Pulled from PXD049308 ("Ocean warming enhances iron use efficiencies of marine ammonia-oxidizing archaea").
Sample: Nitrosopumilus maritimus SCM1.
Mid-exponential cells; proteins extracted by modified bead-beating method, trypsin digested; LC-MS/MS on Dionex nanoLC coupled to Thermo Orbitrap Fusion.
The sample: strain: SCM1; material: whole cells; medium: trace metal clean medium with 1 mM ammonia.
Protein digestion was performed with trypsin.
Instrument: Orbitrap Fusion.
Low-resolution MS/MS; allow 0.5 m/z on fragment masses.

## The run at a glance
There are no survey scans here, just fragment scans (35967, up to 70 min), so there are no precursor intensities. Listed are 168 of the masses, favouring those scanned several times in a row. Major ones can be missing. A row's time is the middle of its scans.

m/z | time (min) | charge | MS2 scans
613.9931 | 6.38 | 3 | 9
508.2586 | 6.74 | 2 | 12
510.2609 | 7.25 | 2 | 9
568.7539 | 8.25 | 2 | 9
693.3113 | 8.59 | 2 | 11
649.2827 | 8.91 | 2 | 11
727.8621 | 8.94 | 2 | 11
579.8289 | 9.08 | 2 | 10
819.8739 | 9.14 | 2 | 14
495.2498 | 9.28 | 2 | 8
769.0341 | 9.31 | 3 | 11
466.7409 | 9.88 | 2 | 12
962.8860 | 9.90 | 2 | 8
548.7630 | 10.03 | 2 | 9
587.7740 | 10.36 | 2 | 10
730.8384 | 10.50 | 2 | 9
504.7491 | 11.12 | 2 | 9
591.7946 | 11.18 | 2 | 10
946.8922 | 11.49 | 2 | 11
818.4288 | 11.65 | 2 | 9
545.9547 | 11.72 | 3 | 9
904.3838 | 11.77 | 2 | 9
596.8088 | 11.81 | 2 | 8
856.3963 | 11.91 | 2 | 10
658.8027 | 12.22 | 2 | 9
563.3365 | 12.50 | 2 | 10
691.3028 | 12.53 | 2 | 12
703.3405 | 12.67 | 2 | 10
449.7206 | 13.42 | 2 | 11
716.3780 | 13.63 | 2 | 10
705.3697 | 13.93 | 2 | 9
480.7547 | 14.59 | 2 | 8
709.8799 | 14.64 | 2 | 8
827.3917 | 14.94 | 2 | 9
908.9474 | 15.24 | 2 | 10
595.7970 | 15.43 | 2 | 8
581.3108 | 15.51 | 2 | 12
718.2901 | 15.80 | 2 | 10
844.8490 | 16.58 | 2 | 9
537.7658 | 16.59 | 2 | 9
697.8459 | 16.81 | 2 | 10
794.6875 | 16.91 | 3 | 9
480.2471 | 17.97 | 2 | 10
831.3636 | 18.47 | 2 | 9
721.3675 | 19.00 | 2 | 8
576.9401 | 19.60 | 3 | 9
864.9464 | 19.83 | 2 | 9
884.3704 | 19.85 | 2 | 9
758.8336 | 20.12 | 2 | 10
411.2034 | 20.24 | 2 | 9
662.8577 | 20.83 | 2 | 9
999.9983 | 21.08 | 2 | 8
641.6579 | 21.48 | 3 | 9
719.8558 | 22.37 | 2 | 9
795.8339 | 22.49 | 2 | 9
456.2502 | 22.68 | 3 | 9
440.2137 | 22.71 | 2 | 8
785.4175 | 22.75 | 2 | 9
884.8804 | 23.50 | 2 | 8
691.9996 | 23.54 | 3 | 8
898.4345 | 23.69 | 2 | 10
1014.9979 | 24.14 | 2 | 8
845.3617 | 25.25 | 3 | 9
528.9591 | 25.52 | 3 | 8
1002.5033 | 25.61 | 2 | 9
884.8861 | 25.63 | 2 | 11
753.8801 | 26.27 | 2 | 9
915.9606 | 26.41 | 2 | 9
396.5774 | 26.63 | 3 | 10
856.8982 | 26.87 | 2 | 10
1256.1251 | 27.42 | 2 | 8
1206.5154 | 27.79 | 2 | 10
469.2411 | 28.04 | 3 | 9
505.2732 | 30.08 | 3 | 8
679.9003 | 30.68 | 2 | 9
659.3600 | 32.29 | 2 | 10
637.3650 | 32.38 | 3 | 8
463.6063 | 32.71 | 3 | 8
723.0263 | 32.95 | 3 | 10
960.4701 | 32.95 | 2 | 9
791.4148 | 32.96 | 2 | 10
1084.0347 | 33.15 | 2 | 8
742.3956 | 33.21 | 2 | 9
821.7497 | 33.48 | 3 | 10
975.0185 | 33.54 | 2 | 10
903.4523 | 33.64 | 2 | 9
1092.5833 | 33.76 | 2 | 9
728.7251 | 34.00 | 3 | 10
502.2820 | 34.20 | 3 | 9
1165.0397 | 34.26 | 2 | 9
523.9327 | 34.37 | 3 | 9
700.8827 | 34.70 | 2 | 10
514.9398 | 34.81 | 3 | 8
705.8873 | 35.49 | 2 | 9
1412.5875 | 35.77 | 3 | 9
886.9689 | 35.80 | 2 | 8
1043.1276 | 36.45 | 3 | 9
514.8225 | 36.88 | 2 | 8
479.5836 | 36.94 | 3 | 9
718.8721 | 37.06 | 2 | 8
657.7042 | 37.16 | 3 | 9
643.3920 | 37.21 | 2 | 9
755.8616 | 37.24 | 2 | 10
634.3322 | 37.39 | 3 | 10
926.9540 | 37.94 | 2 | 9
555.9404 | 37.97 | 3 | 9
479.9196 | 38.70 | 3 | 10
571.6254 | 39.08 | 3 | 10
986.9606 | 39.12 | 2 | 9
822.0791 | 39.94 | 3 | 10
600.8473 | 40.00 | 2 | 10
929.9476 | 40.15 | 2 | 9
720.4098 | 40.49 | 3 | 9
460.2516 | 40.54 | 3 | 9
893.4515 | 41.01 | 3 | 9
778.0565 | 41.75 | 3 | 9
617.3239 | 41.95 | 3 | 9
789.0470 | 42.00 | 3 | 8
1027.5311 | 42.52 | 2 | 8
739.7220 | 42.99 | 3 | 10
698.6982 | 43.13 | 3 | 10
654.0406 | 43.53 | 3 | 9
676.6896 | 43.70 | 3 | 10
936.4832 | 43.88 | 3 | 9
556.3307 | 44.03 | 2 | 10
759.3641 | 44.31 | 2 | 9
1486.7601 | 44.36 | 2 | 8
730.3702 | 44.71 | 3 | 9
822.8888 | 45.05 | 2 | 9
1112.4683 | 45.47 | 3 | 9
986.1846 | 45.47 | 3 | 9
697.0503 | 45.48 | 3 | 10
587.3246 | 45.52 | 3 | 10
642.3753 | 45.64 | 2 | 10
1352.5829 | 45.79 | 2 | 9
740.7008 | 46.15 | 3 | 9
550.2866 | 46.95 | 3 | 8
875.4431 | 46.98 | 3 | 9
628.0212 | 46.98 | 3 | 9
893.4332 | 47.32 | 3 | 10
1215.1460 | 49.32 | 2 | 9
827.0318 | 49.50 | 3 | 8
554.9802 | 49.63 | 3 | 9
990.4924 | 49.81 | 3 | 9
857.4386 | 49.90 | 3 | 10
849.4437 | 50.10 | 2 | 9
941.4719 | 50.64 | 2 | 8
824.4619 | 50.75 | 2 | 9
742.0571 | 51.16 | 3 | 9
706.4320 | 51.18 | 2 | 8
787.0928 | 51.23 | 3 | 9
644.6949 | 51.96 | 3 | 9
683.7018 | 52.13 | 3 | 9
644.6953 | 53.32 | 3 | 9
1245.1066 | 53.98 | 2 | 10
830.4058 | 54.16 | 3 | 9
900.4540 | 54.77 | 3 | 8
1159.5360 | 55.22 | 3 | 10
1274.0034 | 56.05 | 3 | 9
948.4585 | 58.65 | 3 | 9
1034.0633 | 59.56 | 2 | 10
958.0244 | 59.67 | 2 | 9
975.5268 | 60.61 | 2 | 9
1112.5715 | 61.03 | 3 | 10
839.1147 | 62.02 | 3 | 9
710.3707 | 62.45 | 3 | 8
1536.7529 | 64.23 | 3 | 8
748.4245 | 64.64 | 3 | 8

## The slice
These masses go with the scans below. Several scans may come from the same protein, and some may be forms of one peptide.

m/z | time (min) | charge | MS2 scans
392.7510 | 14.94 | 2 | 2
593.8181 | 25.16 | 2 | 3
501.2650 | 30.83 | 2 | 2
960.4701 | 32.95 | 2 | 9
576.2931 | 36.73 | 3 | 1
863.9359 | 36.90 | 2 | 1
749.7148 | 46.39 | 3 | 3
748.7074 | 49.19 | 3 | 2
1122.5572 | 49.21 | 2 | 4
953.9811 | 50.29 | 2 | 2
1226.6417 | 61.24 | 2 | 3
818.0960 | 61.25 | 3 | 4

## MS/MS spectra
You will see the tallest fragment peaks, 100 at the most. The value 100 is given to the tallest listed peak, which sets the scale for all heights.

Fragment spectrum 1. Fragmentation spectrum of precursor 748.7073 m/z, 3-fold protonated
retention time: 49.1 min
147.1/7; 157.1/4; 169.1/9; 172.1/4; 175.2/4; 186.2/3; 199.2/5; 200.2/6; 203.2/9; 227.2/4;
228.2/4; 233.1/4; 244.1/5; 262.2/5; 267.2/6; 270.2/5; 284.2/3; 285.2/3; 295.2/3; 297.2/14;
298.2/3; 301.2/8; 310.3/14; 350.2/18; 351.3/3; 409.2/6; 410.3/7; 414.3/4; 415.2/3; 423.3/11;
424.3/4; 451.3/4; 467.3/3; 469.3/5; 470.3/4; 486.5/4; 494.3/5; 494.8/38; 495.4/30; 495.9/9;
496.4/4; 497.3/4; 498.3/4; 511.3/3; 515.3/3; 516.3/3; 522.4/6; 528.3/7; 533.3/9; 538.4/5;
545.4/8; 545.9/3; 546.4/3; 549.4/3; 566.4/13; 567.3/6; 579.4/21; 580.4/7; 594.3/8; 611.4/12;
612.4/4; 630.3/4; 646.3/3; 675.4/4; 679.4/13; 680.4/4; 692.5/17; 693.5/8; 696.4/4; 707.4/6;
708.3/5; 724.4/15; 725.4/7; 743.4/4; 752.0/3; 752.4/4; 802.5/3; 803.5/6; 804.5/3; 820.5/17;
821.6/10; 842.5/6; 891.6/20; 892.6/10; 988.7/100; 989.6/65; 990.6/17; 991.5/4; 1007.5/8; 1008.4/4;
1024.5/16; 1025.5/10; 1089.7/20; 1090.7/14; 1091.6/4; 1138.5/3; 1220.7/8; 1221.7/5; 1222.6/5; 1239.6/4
Proposed peptide: SDFFNIGNEMTPAQLGVLYK
Est. probability: 99%
Ion assignments:
  147.1 y1
  175.2 a2
  203.2 b2
  310.3 y2
  350.2 b3
  351.3 b3 13C
  423.3 y3
  424.3 y3 13C
  494.8 y9++
  497.3 b4
  522.4 y4
  545.4 y10++
  579.4 y5
  580.4 y5 13C
  594.3 b5-NH3
  611.4 b5
  612.4 b5 13C
  692.5 y6
  693.5 y6 13C
  707.4 b6-NH3
  724.4 b6
  725.4 b6 13C
  802.5 y7-H2O
  803.5 y7-NH3
  804.5 y7-NH3 13C
  820.5 y7
  821.6 y7 13C
  891.6 y8
  892.6 y8 13C
  988.7 y9
  989.6 y9 13C
  1007.5 b9-NH3
  1008.4 b9-NH3 13C
  1024.5 b9
  1025.5 b9 13C
  1089.7 y10
  1090.7 y10 13C
  1220.7 y11
  1221.7 y11 13C

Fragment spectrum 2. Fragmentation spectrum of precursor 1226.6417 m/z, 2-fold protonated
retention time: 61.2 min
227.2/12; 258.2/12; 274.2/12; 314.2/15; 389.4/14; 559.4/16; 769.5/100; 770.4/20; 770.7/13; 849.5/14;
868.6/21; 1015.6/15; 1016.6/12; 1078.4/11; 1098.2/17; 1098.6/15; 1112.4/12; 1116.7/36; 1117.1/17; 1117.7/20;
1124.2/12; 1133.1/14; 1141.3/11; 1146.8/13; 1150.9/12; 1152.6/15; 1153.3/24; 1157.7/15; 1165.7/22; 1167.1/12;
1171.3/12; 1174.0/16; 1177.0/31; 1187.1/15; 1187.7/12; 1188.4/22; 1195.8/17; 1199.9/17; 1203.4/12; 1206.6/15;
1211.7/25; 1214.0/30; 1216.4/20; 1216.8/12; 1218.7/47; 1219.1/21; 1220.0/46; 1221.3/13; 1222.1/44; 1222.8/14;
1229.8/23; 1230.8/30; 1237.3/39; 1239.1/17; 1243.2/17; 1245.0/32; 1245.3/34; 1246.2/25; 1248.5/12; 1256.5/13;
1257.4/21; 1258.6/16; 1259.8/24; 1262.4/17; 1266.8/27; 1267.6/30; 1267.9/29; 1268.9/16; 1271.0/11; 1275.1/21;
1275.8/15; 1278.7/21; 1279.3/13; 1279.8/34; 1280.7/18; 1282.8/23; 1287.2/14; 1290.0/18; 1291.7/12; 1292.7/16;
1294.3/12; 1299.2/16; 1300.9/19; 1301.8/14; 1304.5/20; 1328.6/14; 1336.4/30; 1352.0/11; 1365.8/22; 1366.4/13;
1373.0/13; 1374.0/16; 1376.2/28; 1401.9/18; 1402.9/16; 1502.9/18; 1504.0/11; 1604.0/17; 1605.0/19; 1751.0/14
Proposed peptide: EQPESMFTTTALTFVPIGLLEK
Est. probability: 99%
Ion assignments:
  258.2 b2
  389.4 y3
  559.4 y5
  769.5 y7
  770.4 y7 13C
  849.5 b7
  868.6 y8
  1015.6 y9
  1016.6 y9 13C
  1098.2 y20++
  1116.7 y10
  1152.6 b10
  1206.6 b11-NH3
  1229.8 y11
  1282.8 y12-H2O
  1300.9 y12
  1301.8 y12 13C
  1401.9 y13
  1402.9 y13 13C
  1502.9 y14
  1504.0 y14 13C
  1604.0 y15
  1605.0 y15 13C
  1751.0 y16

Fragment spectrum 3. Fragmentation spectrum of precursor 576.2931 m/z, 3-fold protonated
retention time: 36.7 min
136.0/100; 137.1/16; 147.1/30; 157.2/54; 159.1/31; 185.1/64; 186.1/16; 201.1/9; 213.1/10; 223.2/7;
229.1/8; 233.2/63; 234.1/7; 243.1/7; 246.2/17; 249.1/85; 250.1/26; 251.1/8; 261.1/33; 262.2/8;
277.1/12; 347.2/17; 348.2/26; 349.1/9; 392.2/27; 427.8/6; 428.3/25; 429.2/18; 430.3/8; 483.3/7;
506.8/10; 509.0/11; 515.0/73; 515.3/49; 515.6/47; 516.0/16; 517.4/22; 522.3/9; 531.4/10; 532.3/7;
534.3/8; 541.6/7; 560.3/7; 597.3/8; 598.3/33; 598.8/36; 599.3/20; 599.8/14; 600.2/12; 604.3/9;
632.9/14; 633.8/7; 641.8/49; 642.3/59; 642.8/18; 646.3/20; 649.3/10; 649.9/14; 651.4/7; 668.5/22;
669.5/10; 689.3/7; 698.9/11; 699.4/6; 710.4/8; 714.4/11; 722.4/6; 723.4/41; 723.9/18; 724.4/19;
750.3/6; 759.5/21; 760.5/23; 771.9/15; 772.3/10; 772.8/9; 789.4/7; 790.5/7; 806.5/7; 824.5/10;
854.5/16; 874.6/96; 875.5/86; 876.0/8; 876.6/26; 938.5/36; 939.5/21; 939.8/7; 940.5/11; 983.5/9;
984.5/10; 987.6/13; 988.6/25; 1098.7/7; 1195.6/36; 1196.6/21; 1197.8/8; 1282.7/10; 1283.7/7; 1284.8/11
Proposed peptide: LAPYSPDEWHWVVK
Est. probability: 99%
Ion assignments:
  136.0 Y immonium
  147.1 y1
  157.2 a2
  159.1 W immonium
  185.1 b2
  229.1 y2-NH3
  246.2 y2
  427.8 y6++
  483.3 y7-H2O++
  515.0 y12+++
  531.4 y4
  598.3 y9++
  642.3 y10++
  651.4 y5-NH3
  668.5 y5
  669.5 y5 13C
  723.4 y11++
  771.9 y12++
  854.5 y6
  983.5 y7
  1098.7 y8
  1195.6 y9
  1282.7 y10
  1283.7 y10 13C

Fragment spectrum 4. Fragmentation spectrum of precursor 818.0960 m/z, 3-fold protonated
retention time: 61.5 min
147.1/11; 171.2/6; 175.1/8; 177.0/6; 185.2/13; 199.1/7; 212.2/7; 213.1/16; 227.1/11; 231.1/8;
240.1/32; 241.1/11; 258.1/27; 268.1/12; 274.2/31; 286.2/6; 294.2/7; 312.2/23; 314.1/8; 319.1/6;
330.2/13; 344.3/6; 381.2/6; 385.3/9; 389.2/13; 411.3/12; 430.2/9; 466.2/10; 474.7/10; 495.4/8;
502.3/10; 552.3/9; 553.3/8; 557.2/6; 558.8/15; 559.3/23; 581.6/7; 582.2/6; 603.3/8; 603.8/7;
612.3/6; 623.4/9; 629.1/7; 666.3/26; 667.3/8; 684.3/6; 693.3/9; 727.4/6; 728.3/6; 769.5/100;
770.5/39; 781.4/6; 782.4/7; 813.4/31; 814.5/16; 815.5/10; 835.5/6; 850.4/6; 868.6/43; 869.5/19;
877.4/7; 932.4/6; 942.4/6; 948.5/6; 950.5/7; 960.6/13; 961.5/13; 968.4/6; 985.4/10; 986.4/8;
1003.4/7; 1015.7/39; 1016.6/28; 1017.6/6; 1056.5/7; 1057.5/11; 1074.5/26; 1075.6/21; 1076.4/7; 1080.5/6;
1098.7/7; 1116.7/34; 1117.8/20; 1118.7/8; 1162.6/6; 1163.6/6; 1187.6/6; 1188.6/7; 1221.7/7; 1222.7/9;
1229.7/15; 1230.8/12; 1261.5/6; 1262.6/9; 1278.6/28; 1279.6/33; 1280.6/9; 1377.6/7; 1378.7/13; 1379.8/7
Same neutral mass as scan 2, in a different charge state and at about the same time. Recurring here: scan 2's b2, y3, y5, y7, y8, y9, y10 and y11.
Proposed peptide: EQPESMFTTTALTFVPIGLLEK
Est. probability: 99%
Ion assignments:
  147.1 y1
  240.1 b2-H2O
  258.1 b2
  385.3 y7++
  389.2 y3
  466.2 b4-H2O
  502.3 y4
  558.8 y10++
  559.3 y5
  603.3 b11-H2O++
  612.3 b11++
  684.3 b6-H2O
  769.5 y7
  770.5 y7 13C
  868.6 y8
  869.5 y8 13C
  932.4 b8-H2O
  950.5 b8
  985.4 y18++
  1015.7 y9
  1016.6 y9 13C
  1116.7 y10
  1117.8 y10 13C
  1229.7 y11
  1230.8 y11 13C

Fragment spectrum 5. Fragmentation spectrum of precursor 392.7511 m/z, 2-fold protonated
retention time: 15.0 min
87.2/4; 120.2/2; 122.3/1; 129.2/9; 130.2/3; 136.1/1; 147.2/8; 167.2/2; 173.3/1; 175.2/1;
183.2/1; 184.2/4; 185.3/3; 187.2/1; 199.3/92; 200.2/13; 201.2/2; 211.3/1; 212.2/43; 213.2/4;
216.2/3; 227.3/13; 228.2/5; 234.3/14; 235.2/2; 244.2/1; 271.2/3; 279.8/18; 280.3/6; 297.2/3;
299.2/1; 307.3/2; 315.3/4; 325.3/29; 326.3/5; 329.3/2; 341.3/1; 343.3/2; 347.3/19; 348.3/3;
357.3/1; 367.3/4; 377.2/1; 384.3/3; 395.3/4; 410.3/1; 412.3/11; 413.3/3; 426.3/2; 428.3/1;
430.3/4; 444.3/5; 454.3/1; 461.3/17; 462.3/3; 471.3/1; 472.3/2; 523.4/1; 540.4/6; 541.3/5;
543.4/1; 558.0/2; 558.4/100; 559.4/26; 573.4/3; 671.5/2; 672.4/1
Proposed peptide: LIPNLSK
Est. probability: 99%
Ion assignments:
  129.2 y1-H2O
  147.2 y1
  199.3 a2
  216.2 y2-H2O
  227.3 b2
  234.3 y2
  279.8 y5++
  347.3 y3
  444.3 y4-NH3
  461.3 y4
  462.3 y4 13C
  540.4 y5-H2O
  558.4 y5
  559.4 y5 13C

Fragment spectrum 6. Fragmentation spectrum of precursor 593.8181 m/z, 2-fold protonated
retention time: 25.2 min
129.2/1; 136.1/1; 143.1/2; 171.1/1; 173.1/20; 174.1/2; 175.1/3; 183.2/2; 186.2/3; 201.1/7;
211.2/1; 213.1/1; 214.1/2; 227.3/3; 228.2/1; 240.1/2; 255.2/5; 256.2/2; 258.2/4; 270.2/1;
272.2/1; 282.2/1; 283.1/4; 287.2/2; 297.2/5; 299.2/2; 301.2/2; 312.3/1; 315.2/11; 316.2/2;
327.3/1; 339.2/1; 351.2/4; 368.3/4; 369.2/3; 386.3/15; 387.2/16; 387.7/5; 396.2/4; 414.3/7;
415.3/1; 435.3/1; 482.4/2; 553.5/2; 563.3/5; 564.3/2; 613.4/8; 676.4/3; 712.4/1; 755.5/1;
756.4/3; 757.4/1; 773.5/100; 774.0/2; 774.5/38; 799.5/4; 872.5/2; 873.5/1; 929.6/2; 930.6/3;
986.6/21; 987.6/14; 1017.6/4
Proposed peptide: SLGGVPLGAMER
Est. probability: 99%
Ion assignments:
  173.1 a2
  175.1 y1
  183.2 b2-H2O
  201.1 b2
  258.2 b3
  297.2 b4-H2O
  315.2 b4
  386.3 a5
  387.2 y7++
  396.2 b5-H2O
  414.3 b5
  415.3 b5 13C
  435.3 y3
  563.3 y5
  564.3 y5 13C
  676.4 y6
  756.4 y7-NH3
  757.4 y7-NH3 13C
  773.5 y7
  872.5 y8
  873.5 y8 13C
  929.6 y9
  986.6 y10
  987.6 y10 13C

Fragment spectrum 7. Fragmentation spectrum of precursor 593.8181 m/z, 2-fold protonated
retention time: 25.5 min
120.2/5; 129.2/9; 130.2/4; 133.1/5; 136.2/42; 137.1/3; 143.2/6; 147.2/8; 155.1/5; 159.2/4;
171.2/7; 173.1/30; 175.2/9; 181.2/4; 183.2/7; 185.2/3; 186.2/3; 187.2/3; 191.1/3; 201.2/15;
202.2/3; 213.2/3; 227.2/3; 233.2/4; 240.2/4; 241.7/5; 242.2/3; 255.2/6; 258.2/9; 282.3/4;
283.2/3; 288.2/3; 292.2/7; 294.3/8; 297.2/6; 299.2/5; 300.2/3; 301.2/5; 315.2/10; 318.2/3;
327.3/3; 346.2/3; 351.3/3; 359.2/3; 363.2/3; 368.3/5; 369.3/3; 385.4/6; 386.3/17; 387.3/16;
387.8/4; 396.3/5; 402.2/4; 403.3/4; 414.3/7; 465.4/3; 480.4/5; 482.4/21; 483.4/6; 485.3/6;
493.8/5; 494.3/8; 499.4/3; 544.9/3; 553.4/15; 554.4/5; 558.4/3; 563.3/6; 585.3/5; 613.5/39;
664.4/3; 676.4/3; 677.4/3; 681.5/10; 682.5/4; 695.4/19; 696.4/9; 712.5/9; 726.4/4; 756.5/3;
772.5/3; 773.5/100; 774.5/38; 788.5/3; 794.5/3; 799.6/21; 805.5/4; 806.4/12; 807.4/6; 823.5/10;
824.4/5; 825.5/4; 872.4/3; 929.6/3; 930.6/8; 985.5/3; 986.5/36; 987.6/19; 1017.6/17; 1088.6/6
Same precursor as scan 6 and at about the same time. The peaks in common include that scan's b4, b5, y1, y5, y6, y7, y9 and y10.
Proposed peptide: SLGGVPLGAMER
Est. probability: 99%
Ion assignments:
  173.1 a2
  175.2 y1
  183.2 b2-H2O
  201.2 b2
  240.2 b3-H2O
  258.2 b3
  297.2 b4-H2O
  315.2 b4
  386.3 a5
  396.3 b5-H2O
  414.3 b5
  563.3 y5
  676.4 y6
  681.5 b8
  682.5 b8 13C
  773.5 y7
  774.5 y7 13C
  929.6 y9
  986.5 y10
  987.6 y10 13C

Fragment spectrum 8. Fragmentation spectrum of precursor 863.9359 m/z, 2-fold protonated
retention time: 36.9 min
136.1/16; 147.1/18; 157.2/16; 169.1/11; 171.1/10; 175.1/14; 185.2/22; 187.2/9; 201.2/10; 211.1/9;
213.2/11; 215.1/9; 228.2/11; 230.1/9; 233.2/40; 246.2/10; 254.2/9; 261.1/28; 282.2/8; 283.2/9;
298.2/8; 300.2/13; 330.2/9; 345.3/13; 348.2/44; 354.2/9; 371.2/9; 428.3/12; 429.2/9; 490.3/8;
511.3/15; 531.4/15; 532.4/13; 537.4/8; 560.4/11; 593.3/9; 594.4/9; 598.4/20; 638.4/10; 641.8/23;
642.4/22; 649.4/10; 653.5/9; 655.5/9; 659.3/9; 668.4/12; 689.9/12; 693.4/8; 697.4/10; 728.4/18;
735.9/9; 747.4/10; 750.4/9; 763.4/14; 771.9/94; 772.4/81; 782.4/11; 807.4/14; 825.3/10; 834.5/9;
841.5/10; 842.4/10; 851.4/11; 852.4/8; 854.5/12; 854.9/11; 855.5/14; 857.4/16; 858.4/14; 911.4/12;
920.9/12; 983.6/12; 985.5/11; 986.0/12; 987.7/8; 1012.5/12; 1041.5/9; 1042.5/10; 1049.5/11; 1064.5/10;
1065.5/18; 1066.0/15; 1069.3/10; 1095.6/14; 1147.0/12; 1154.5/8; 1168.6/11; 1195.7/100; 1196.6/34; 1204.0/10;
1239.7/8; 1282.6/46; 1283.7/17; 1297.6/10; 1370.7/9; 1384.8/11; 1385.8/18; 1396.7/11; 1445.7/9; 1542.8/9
Same neutral mass as scan 3, at another charge and at about the same time. Shared peaks include scan 3's y5, y6, y7, y9, y9++, y10, y10++ and y12++.
Proposed peptide: LAPYSPDEWHWVVK
Est. probability: 99%
Ion assignments:
  136.1 Y immonium
  147.1 y1
  157.2 a2
  185.2 b2
  228.2 y2-H2O
  246.2 y2
  254.2 a3
  282.2 b3
  345.3 y3
  531.4 y4
  598.4 y9++
  641.8 y10++
  668.4 y5
  771.9 y12++
  807.4 y13++
  854.5 y6
  854.9 prec-H2O++
  983.6 y7
  1041.5 b9-H2O
  1195.7 y9
  1282.6 y10
  1283.7 y10 13C
  1445.7 y11
  1542.8 y12

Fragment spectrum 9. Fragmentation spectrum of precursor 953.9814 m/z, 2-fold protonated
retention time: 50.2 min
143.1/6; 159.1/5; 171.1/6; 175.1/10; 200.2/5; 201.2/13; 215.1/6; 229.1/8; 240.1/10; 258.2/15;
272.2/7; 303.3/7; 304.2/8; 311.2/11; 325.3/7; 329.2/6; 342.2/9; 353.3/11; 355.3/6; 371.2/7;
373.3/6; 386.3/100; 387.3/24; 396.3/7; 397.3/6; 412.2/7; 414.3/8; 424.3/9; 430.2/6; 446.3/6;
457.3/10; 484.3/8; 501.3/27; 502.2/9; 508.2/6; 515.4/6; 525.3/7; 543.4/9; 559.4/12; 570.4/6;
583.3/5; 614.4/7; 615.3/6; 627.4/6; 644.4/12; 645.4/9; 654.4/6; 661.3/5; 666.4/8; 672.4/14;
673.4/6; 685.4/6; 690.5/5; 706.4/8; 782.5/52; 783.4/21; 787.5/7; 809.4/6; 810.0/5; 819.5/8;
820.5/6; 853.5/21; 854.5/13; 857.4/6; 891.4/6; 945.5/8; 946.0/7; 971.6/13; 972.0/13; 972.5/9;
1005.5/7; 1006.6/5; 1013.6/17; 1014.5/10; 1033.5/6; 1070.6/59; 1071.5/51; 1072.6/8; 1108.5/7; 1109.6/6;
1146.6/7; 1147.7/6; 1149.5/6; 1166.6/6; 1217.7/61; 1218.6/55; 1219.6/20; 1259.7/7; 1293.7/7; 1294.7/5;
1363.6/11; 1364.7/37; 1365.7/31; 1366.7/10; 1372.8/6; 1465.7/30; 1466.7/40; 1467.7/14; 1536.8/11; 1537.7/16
Proposed peptide: GLSLATFFGC(cam)APAIDPNR
Est. probability: 99%
Ion assignments:
  143.1 a2
  171.1 b2
  175.1 y1
  240.1 b3-H2O
  258.2 b3
  272.2 y2-NH3
  353.3 b4-H2O
  371.2 b4
  386.3 y3
  387.3 y3 13C
  414.3 a5
  424.3 b5-H2O
  484.3 y4-NH3
  501.3 y4
  502.2 y4 13C
  515.4 a6
  525.3 b6-H2O
  543.4 b6
  614.4 y5
  672.4 b7-H2O
  685.4 y6
  690.5 b7
  782.5 y7
  783.4 y7 13C
  809.4 a8
  819.5 b8-H2O
  853.5 y8
  854.5 y8 13C
  1013.6 y9
  1014.5 y9 13C
  1070.6 y10
  1071.5 y10 13C
  1217.7 y11
  1218.6 y11 13C
  1293.7 b13
  1294.7 b13 13C
  1364.7 y12
  1365.7 y12 13C
  1465.7 y13
  1536.8 y14

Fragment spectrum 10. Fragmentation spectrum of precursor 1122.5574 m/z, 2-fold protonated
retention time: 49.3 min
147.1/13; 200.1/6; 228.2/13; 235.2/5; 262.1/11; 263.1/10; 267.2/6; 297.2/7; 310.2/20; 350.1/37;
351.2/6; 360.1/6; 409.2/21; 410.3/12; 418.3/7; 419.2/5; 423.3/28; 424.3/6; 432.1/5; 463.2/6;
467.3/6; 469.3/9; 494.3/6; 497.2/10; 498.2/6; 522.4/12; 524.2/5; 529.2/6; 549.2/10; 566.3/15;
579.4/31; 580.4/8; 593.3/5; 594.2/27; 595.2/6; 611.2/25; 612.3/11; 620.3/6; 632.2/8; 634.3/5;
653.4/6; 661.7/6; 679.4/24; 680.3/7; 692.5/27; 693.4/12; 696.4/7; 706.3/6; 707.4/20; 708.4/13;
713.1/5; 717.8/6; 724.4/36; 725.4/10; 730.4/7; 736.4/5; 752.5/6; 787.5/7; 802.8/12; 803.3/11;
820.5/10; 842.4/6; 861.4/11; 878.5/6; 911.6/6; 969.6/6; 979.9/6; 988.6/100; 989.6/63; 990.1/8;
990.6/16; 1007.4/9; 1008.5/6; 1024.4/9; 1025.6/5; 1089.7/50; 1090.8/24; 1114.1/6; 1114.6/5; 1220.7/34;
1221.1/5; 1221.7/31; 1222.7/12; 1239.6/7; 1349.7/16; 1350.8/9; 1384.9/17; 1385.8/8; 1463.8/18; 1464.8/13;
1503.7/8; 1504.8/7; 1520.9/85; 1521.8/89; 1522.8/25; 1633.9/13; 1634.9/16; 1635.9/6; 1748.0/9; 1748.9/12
The same neutral mass as scan 1, in a different charge state and at about the same time. The peaks in common include that scan's y3, y4, y5, y6, y7, y9, y10 and y11.
Proposed peptide: SDFFNIGNEMTPAQLGVLYK
Est. probability: 99%
Ion assignments:
  147.1 y1
  310.2 y2
  350.1 b3
  351.2 b3 13C
  423.3 y3
  424.3 y3 13C
  469.3 a4
  497.2 b4
  522.4 y4
  579.4 y5
  580.4 y5 13C
  593.3 b5-H2O
  594.2 b5-NH3
  595.2 b5-NH3 13C
  611.2 b5
  612.3 b5 13C
  692.5 y6
  693.4 y6 13C
  696.4 a6
  706.3 b6-H2O
  707.4 b6-NH3
  724.4 b6
  725.4 b6 13C
  820.5 y7
  878.5 b8-NH3
  988.6 y9
  989.6 y9 13C
  1007.4 b9-NH3
  1008.5 b9-NH3 13C
  1024.4 b9
  1025.6 b9 13C
  1089.7 y10
  1090.8 y10 13C
  1220.7 y11
  1239.6 b11-NH3
  1349.7 y12
  1350.8 y12 13C
  1463.8 y13
  1464.8 y13 13C
  1503.7 y14-NH3
  1504.8 y14-NH3 13C
  1520.9 y14
  1521.8 y14 13C
  1633.9 y15
  1634.9 y15 13C
  1748.0 y16
  1748.9 y16 13C

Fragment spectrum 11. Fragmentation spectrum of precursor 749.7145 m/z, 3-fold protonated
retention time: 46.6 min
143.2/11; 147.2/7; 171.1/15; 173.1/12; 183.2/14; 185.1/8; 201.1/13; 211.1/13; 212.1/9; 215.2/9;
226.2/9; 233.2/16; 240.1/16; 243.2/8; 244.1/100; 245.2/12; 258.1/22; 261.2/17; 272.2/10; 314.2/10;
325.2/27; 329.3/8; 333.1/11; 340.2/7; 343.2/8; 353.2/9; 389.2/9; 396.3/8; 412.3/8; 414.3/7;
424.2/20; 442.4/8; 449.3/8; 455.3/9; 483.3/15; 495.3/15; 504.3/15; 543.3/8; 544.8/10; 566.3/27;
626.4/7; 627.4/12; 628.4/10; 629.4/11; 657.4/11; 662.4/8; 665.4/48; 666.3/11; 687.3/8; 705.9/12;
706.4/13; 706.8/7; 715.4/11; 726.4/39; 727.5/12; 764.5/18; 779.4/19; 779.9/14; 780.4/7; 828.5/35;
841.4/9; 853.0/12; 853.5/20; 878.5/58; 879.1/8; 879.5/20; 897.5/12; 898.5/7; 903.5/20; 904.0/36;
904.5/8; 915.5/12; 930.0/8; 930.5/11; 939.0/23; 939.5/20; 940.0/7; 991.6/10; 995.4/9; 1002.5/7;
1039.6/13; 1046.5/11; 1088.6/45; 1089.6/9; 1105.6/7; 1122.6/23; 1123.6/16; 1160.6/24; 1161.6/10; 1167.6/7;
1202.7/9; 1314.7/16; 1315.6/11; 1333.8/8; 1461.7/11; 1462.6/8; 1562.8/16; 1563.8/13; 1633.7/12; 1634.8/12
Against scan 9, this peptide measures about 340.17 Da heavier. Shared peaks include scan 9's b2, b3 and b6. Moved by the same mass: that scan's y3 to 726.4 (y6 here), y4 to 841.4 (y7 here), y7 to 1122.6 (y10 here).
Proposed peptide: GLSLATFFGC(cam)APAIDPNRDPK
Est. probability: 99%
Ion assignments:
  143.2 a2
  147.2 y1
  171.1 b2
  226.2 y2-H2O
  240.1 b3-H2O
  244.1 y2
  258.1 b3
  343.2 a4
  353.2 b4-H2O
  414.3 a5
  424.2 b5-H2O
  442.4 b5
  543.3 b6
  626.4 y17+++
  629.4 y5
  662.4 a7
  705.9 y13++
  726.4 y6
  727.5 y6 13C
  779.4 y14++
  841.4 y7
  853.0 y15++
  903.5 y16++
  930.0 y17-H2O++
  939.0 y17++
  995.4 y18++
  1002.5 b19++
  1105.6 y10-NH3
  1122.6 y10
  1123.6 y10 13C

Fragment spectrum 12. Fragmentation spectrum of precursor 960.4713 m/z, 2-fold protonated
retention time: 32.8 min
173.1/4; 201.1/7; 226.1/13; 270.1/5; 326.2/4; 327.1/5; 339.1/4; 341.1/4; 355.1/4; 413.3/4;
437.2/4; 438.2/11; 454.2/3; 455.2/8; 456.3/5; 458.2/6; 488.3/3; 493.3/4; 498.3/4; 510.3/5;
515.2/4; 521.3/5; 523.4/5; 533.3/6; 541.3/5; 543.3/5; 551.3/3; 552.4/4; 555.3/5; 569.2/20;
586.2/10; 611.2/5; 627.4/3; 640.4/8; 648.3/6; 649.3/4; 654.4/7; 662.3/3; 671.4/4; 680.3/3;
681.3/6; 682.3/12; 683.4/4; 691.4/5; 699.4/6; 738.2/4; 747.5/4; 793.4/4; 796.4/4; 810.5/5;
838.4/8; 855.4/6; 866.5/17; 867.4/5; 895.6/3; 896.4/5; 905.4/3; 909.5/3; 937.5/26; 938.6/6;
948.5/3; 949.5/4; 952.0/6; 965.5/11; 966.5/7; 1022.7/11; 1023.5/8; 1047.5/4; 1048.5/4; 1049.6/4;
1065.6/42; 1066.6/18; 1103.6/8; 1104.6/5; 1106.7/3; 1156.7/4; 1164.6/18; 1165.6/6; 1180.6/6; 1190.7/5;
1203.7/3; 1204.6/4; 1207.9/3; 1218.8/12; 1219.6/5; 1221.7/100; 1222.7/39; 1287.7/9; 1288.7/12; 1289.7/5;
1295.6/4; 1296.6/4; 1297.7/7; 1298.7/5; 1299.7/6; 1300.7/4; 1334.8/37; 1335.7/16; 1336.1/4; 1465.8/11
Proposed peptide: AGPDNMIGVQAGFETGSLR
Est. probability: 99%
Ion assignments:
  226.1 b3
  341.1 b4
  437.2 b5-H2O
  438.2 b5-NH3
  455.2 b5
  533.3 y5
  569.2 b6-NH3
  586.2 b6
  662.3 y6
  671.4 a7
  681.3 b7-H2O
  682.3 b7-NH3
  683.4 b7-NH3 13C
  699.4 b7
  838.4 b9-NH3
  855.4 b9
  866.5 y8
  867.4 y8 13C
  896.4 y17++
  937.5 y9
  938.6 y9 13C
  965.5 b10-H2O
  1047.5 y10-H2O
  1065.6 y10
  1066.6 y10 13C
  1164.6 y11
  1165.6 y11 13C
  1203.7 y12-H2O
  1204.6 y12-NH3
  1221.7 y12
  1222.7 y12 13C
  1334.8 y13
  1335.7 y13 13C
  1465.8 y14

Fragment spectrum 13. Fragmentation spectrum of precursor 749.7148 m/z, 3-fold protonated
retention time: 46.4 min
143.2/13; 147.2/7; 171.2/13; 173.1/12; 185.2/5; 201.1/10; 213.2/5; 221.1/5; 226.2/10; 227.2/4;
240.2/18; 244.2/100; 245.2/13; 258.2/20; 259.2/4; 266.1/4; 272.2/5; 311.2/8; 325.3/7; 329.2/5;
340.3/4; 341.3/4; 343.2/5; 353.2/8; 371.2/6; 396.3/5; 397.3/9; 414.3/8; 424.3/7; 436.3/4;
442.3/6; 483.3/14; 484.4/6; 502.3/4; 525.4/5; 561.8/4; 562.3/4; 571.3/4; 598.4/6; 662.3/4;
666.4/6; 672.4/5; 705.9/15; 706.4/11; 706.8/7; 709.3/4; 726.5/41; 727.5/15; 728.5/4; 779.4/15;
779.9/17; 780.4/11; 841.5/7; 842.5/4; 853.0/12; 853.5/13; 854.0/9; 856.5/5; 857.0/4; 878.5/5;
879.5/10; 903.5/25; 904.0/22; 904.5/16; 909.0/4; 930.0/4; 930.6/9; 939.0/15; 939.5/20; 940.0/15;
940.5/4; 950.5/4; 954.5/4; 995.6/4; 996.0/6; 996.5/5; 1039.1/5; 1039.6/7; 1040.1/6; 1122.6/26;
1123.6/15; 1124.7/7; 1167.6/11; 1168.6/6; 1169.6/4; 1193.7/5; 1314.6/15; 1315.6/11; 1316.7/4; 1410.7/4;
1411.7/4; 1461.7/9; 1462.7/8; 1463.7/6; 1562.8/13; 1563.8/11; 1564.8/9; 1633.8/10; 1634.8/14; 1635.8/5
Same precursor as scan 11 and at about the same time. The peaks in common include that scan's y7, y10, y13++, y14++, y15++, y16++, y17++ and y18++.
Proposed peptide: GLSLATFFGC(cam)APAIDPNRDPK
Est. probability: 99%
Ion assignments:
  143.2 a2
  147.2 y1
  171.2 b2
  226.2 y2-H2O
  240.2 b3-H2O
  244.2 y2
  258.2 b3
  343.2 a4
  353.2 b4-H2O
  371.2 b4
  414.3 a5
  424.3 b5-H2O
  442.3 b5
  525.4 b6-H2O
  561.8 y10++
  672.4 b7-H2O
  705.9 y13++
  726.5 y6
  727.5 y6 13C
  779.4 y14++
  841.5 y7
  842.5 y7 13C
  853.0 y15++
  903.5 y16++
  930.0 y17-H2O++
  939.0 y17++
  954.5 y8
  995.6 y18++
  1039.1 y19++
  1122.6 y10
  1123.6 y10 13C
  1193.7 y11
  1410.7 y13
  1411.7 y13 13C

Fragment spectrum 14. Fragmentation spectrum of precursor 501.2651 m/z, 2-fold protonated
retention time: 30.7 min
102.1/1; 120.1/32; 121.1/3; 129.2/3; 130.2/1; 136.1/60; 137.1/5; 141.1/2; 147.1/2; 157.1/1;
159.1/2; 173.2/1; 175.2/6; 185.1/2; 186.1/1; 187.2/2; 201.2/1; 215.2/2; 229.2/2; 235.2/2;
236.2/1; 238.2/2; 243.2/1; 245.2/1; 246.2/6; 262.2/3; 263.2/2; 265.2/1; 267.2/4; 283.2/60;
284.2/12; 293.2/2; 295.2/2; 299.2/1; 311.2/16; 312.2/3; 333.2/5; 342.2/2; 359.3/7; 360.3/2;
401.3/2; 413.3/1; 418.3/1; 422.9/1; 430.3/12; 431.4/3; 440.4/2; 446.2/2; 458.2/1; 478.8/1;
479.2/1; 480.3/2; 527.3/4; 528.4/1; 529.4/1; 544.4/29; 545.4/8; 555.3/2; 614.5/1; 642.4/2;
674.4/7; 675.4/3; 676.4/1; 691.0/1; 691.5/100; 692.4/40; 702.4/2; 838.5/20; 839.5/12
Proposed peptide: YFFNAIAR
Est. probability: 99%
Ion assignments:
  120.1 F immonium
  175.2 y1
  229.2 y2-NH3
  246.2 y2
  283.2 a2
  311.2 b2
  359.3 y3
  360.3 y3 13C
  430.3 y4
  431.4 y4 13C
  527.3 y5-NH3
  528.4 y5-NH3 13C
  544.4 y5
  545.4 y5 13C
  674.4 y6-NH3
  675.4 y6-NH3 13C
  691.5 y6
  692.4 y6 13C
  838.5 y7
  839.5 y7 13C

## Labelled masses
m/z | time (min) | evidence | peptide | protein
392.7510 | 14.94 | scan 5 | LIPNLSK | Radical SAM domain protein (A9A3M2)
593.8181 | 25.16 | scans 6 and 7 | SLGGVPLGAMER | Radical SAM domain protein (A9A3M2)
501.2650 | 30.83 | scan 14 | YFFNAIAR | Radical SAM domain protein (A9A3M2)
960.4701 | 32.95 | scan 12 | AGPDNMIGVQAGFETGSLR | Radical SAM domain protein (A9A3M2)
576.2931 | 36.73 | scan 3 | LAPYSPDEWHWVVK | Radical SAM domain protein (A9A3M2)
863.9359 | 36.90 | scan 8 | LAPYSPDEWHWVVK | Radical SAM domain protein (A9A3M2)
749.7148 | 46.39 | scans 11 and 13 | GLSLATFFGC(cam)APAIDPNRDPK | Radical SAM domain protein (A9A3M2)
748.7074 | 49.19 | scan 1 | SDFFNIGNEMTPAQLGVLYK | Radical SAM domain protein (A9A3M2)
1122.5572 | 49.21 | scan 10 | SDFFNIGNEMTPAQLGVLYK | Radical SAM domain protein (A9A3M2)
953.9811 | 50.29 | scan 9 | GLSLATFFGC(cam)APAIDPNR | Radical SAM domain protein (A9A3M2)
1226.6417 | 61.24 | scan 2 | EQPESMFTTTALTFVPIGLLEK | Radical SAM domain protein (A9A3M2)
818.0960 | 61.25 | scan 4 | EQPESMFTTTALTFVPIGLLEK | Radical SAM domain protein (A9A3M2)

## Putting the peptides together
- Scans 1, 2, 3, 4, 5, 6, 7, 8, 9, 10, 11, 12, 13 and 14: 9 peptides of Radical SAM domain protein (Nmar_1388, A9A3M2). These scans cover residues 20-40, 374-380, 384-402, 412-425, 468-509 and 534-553 of its 574 residues.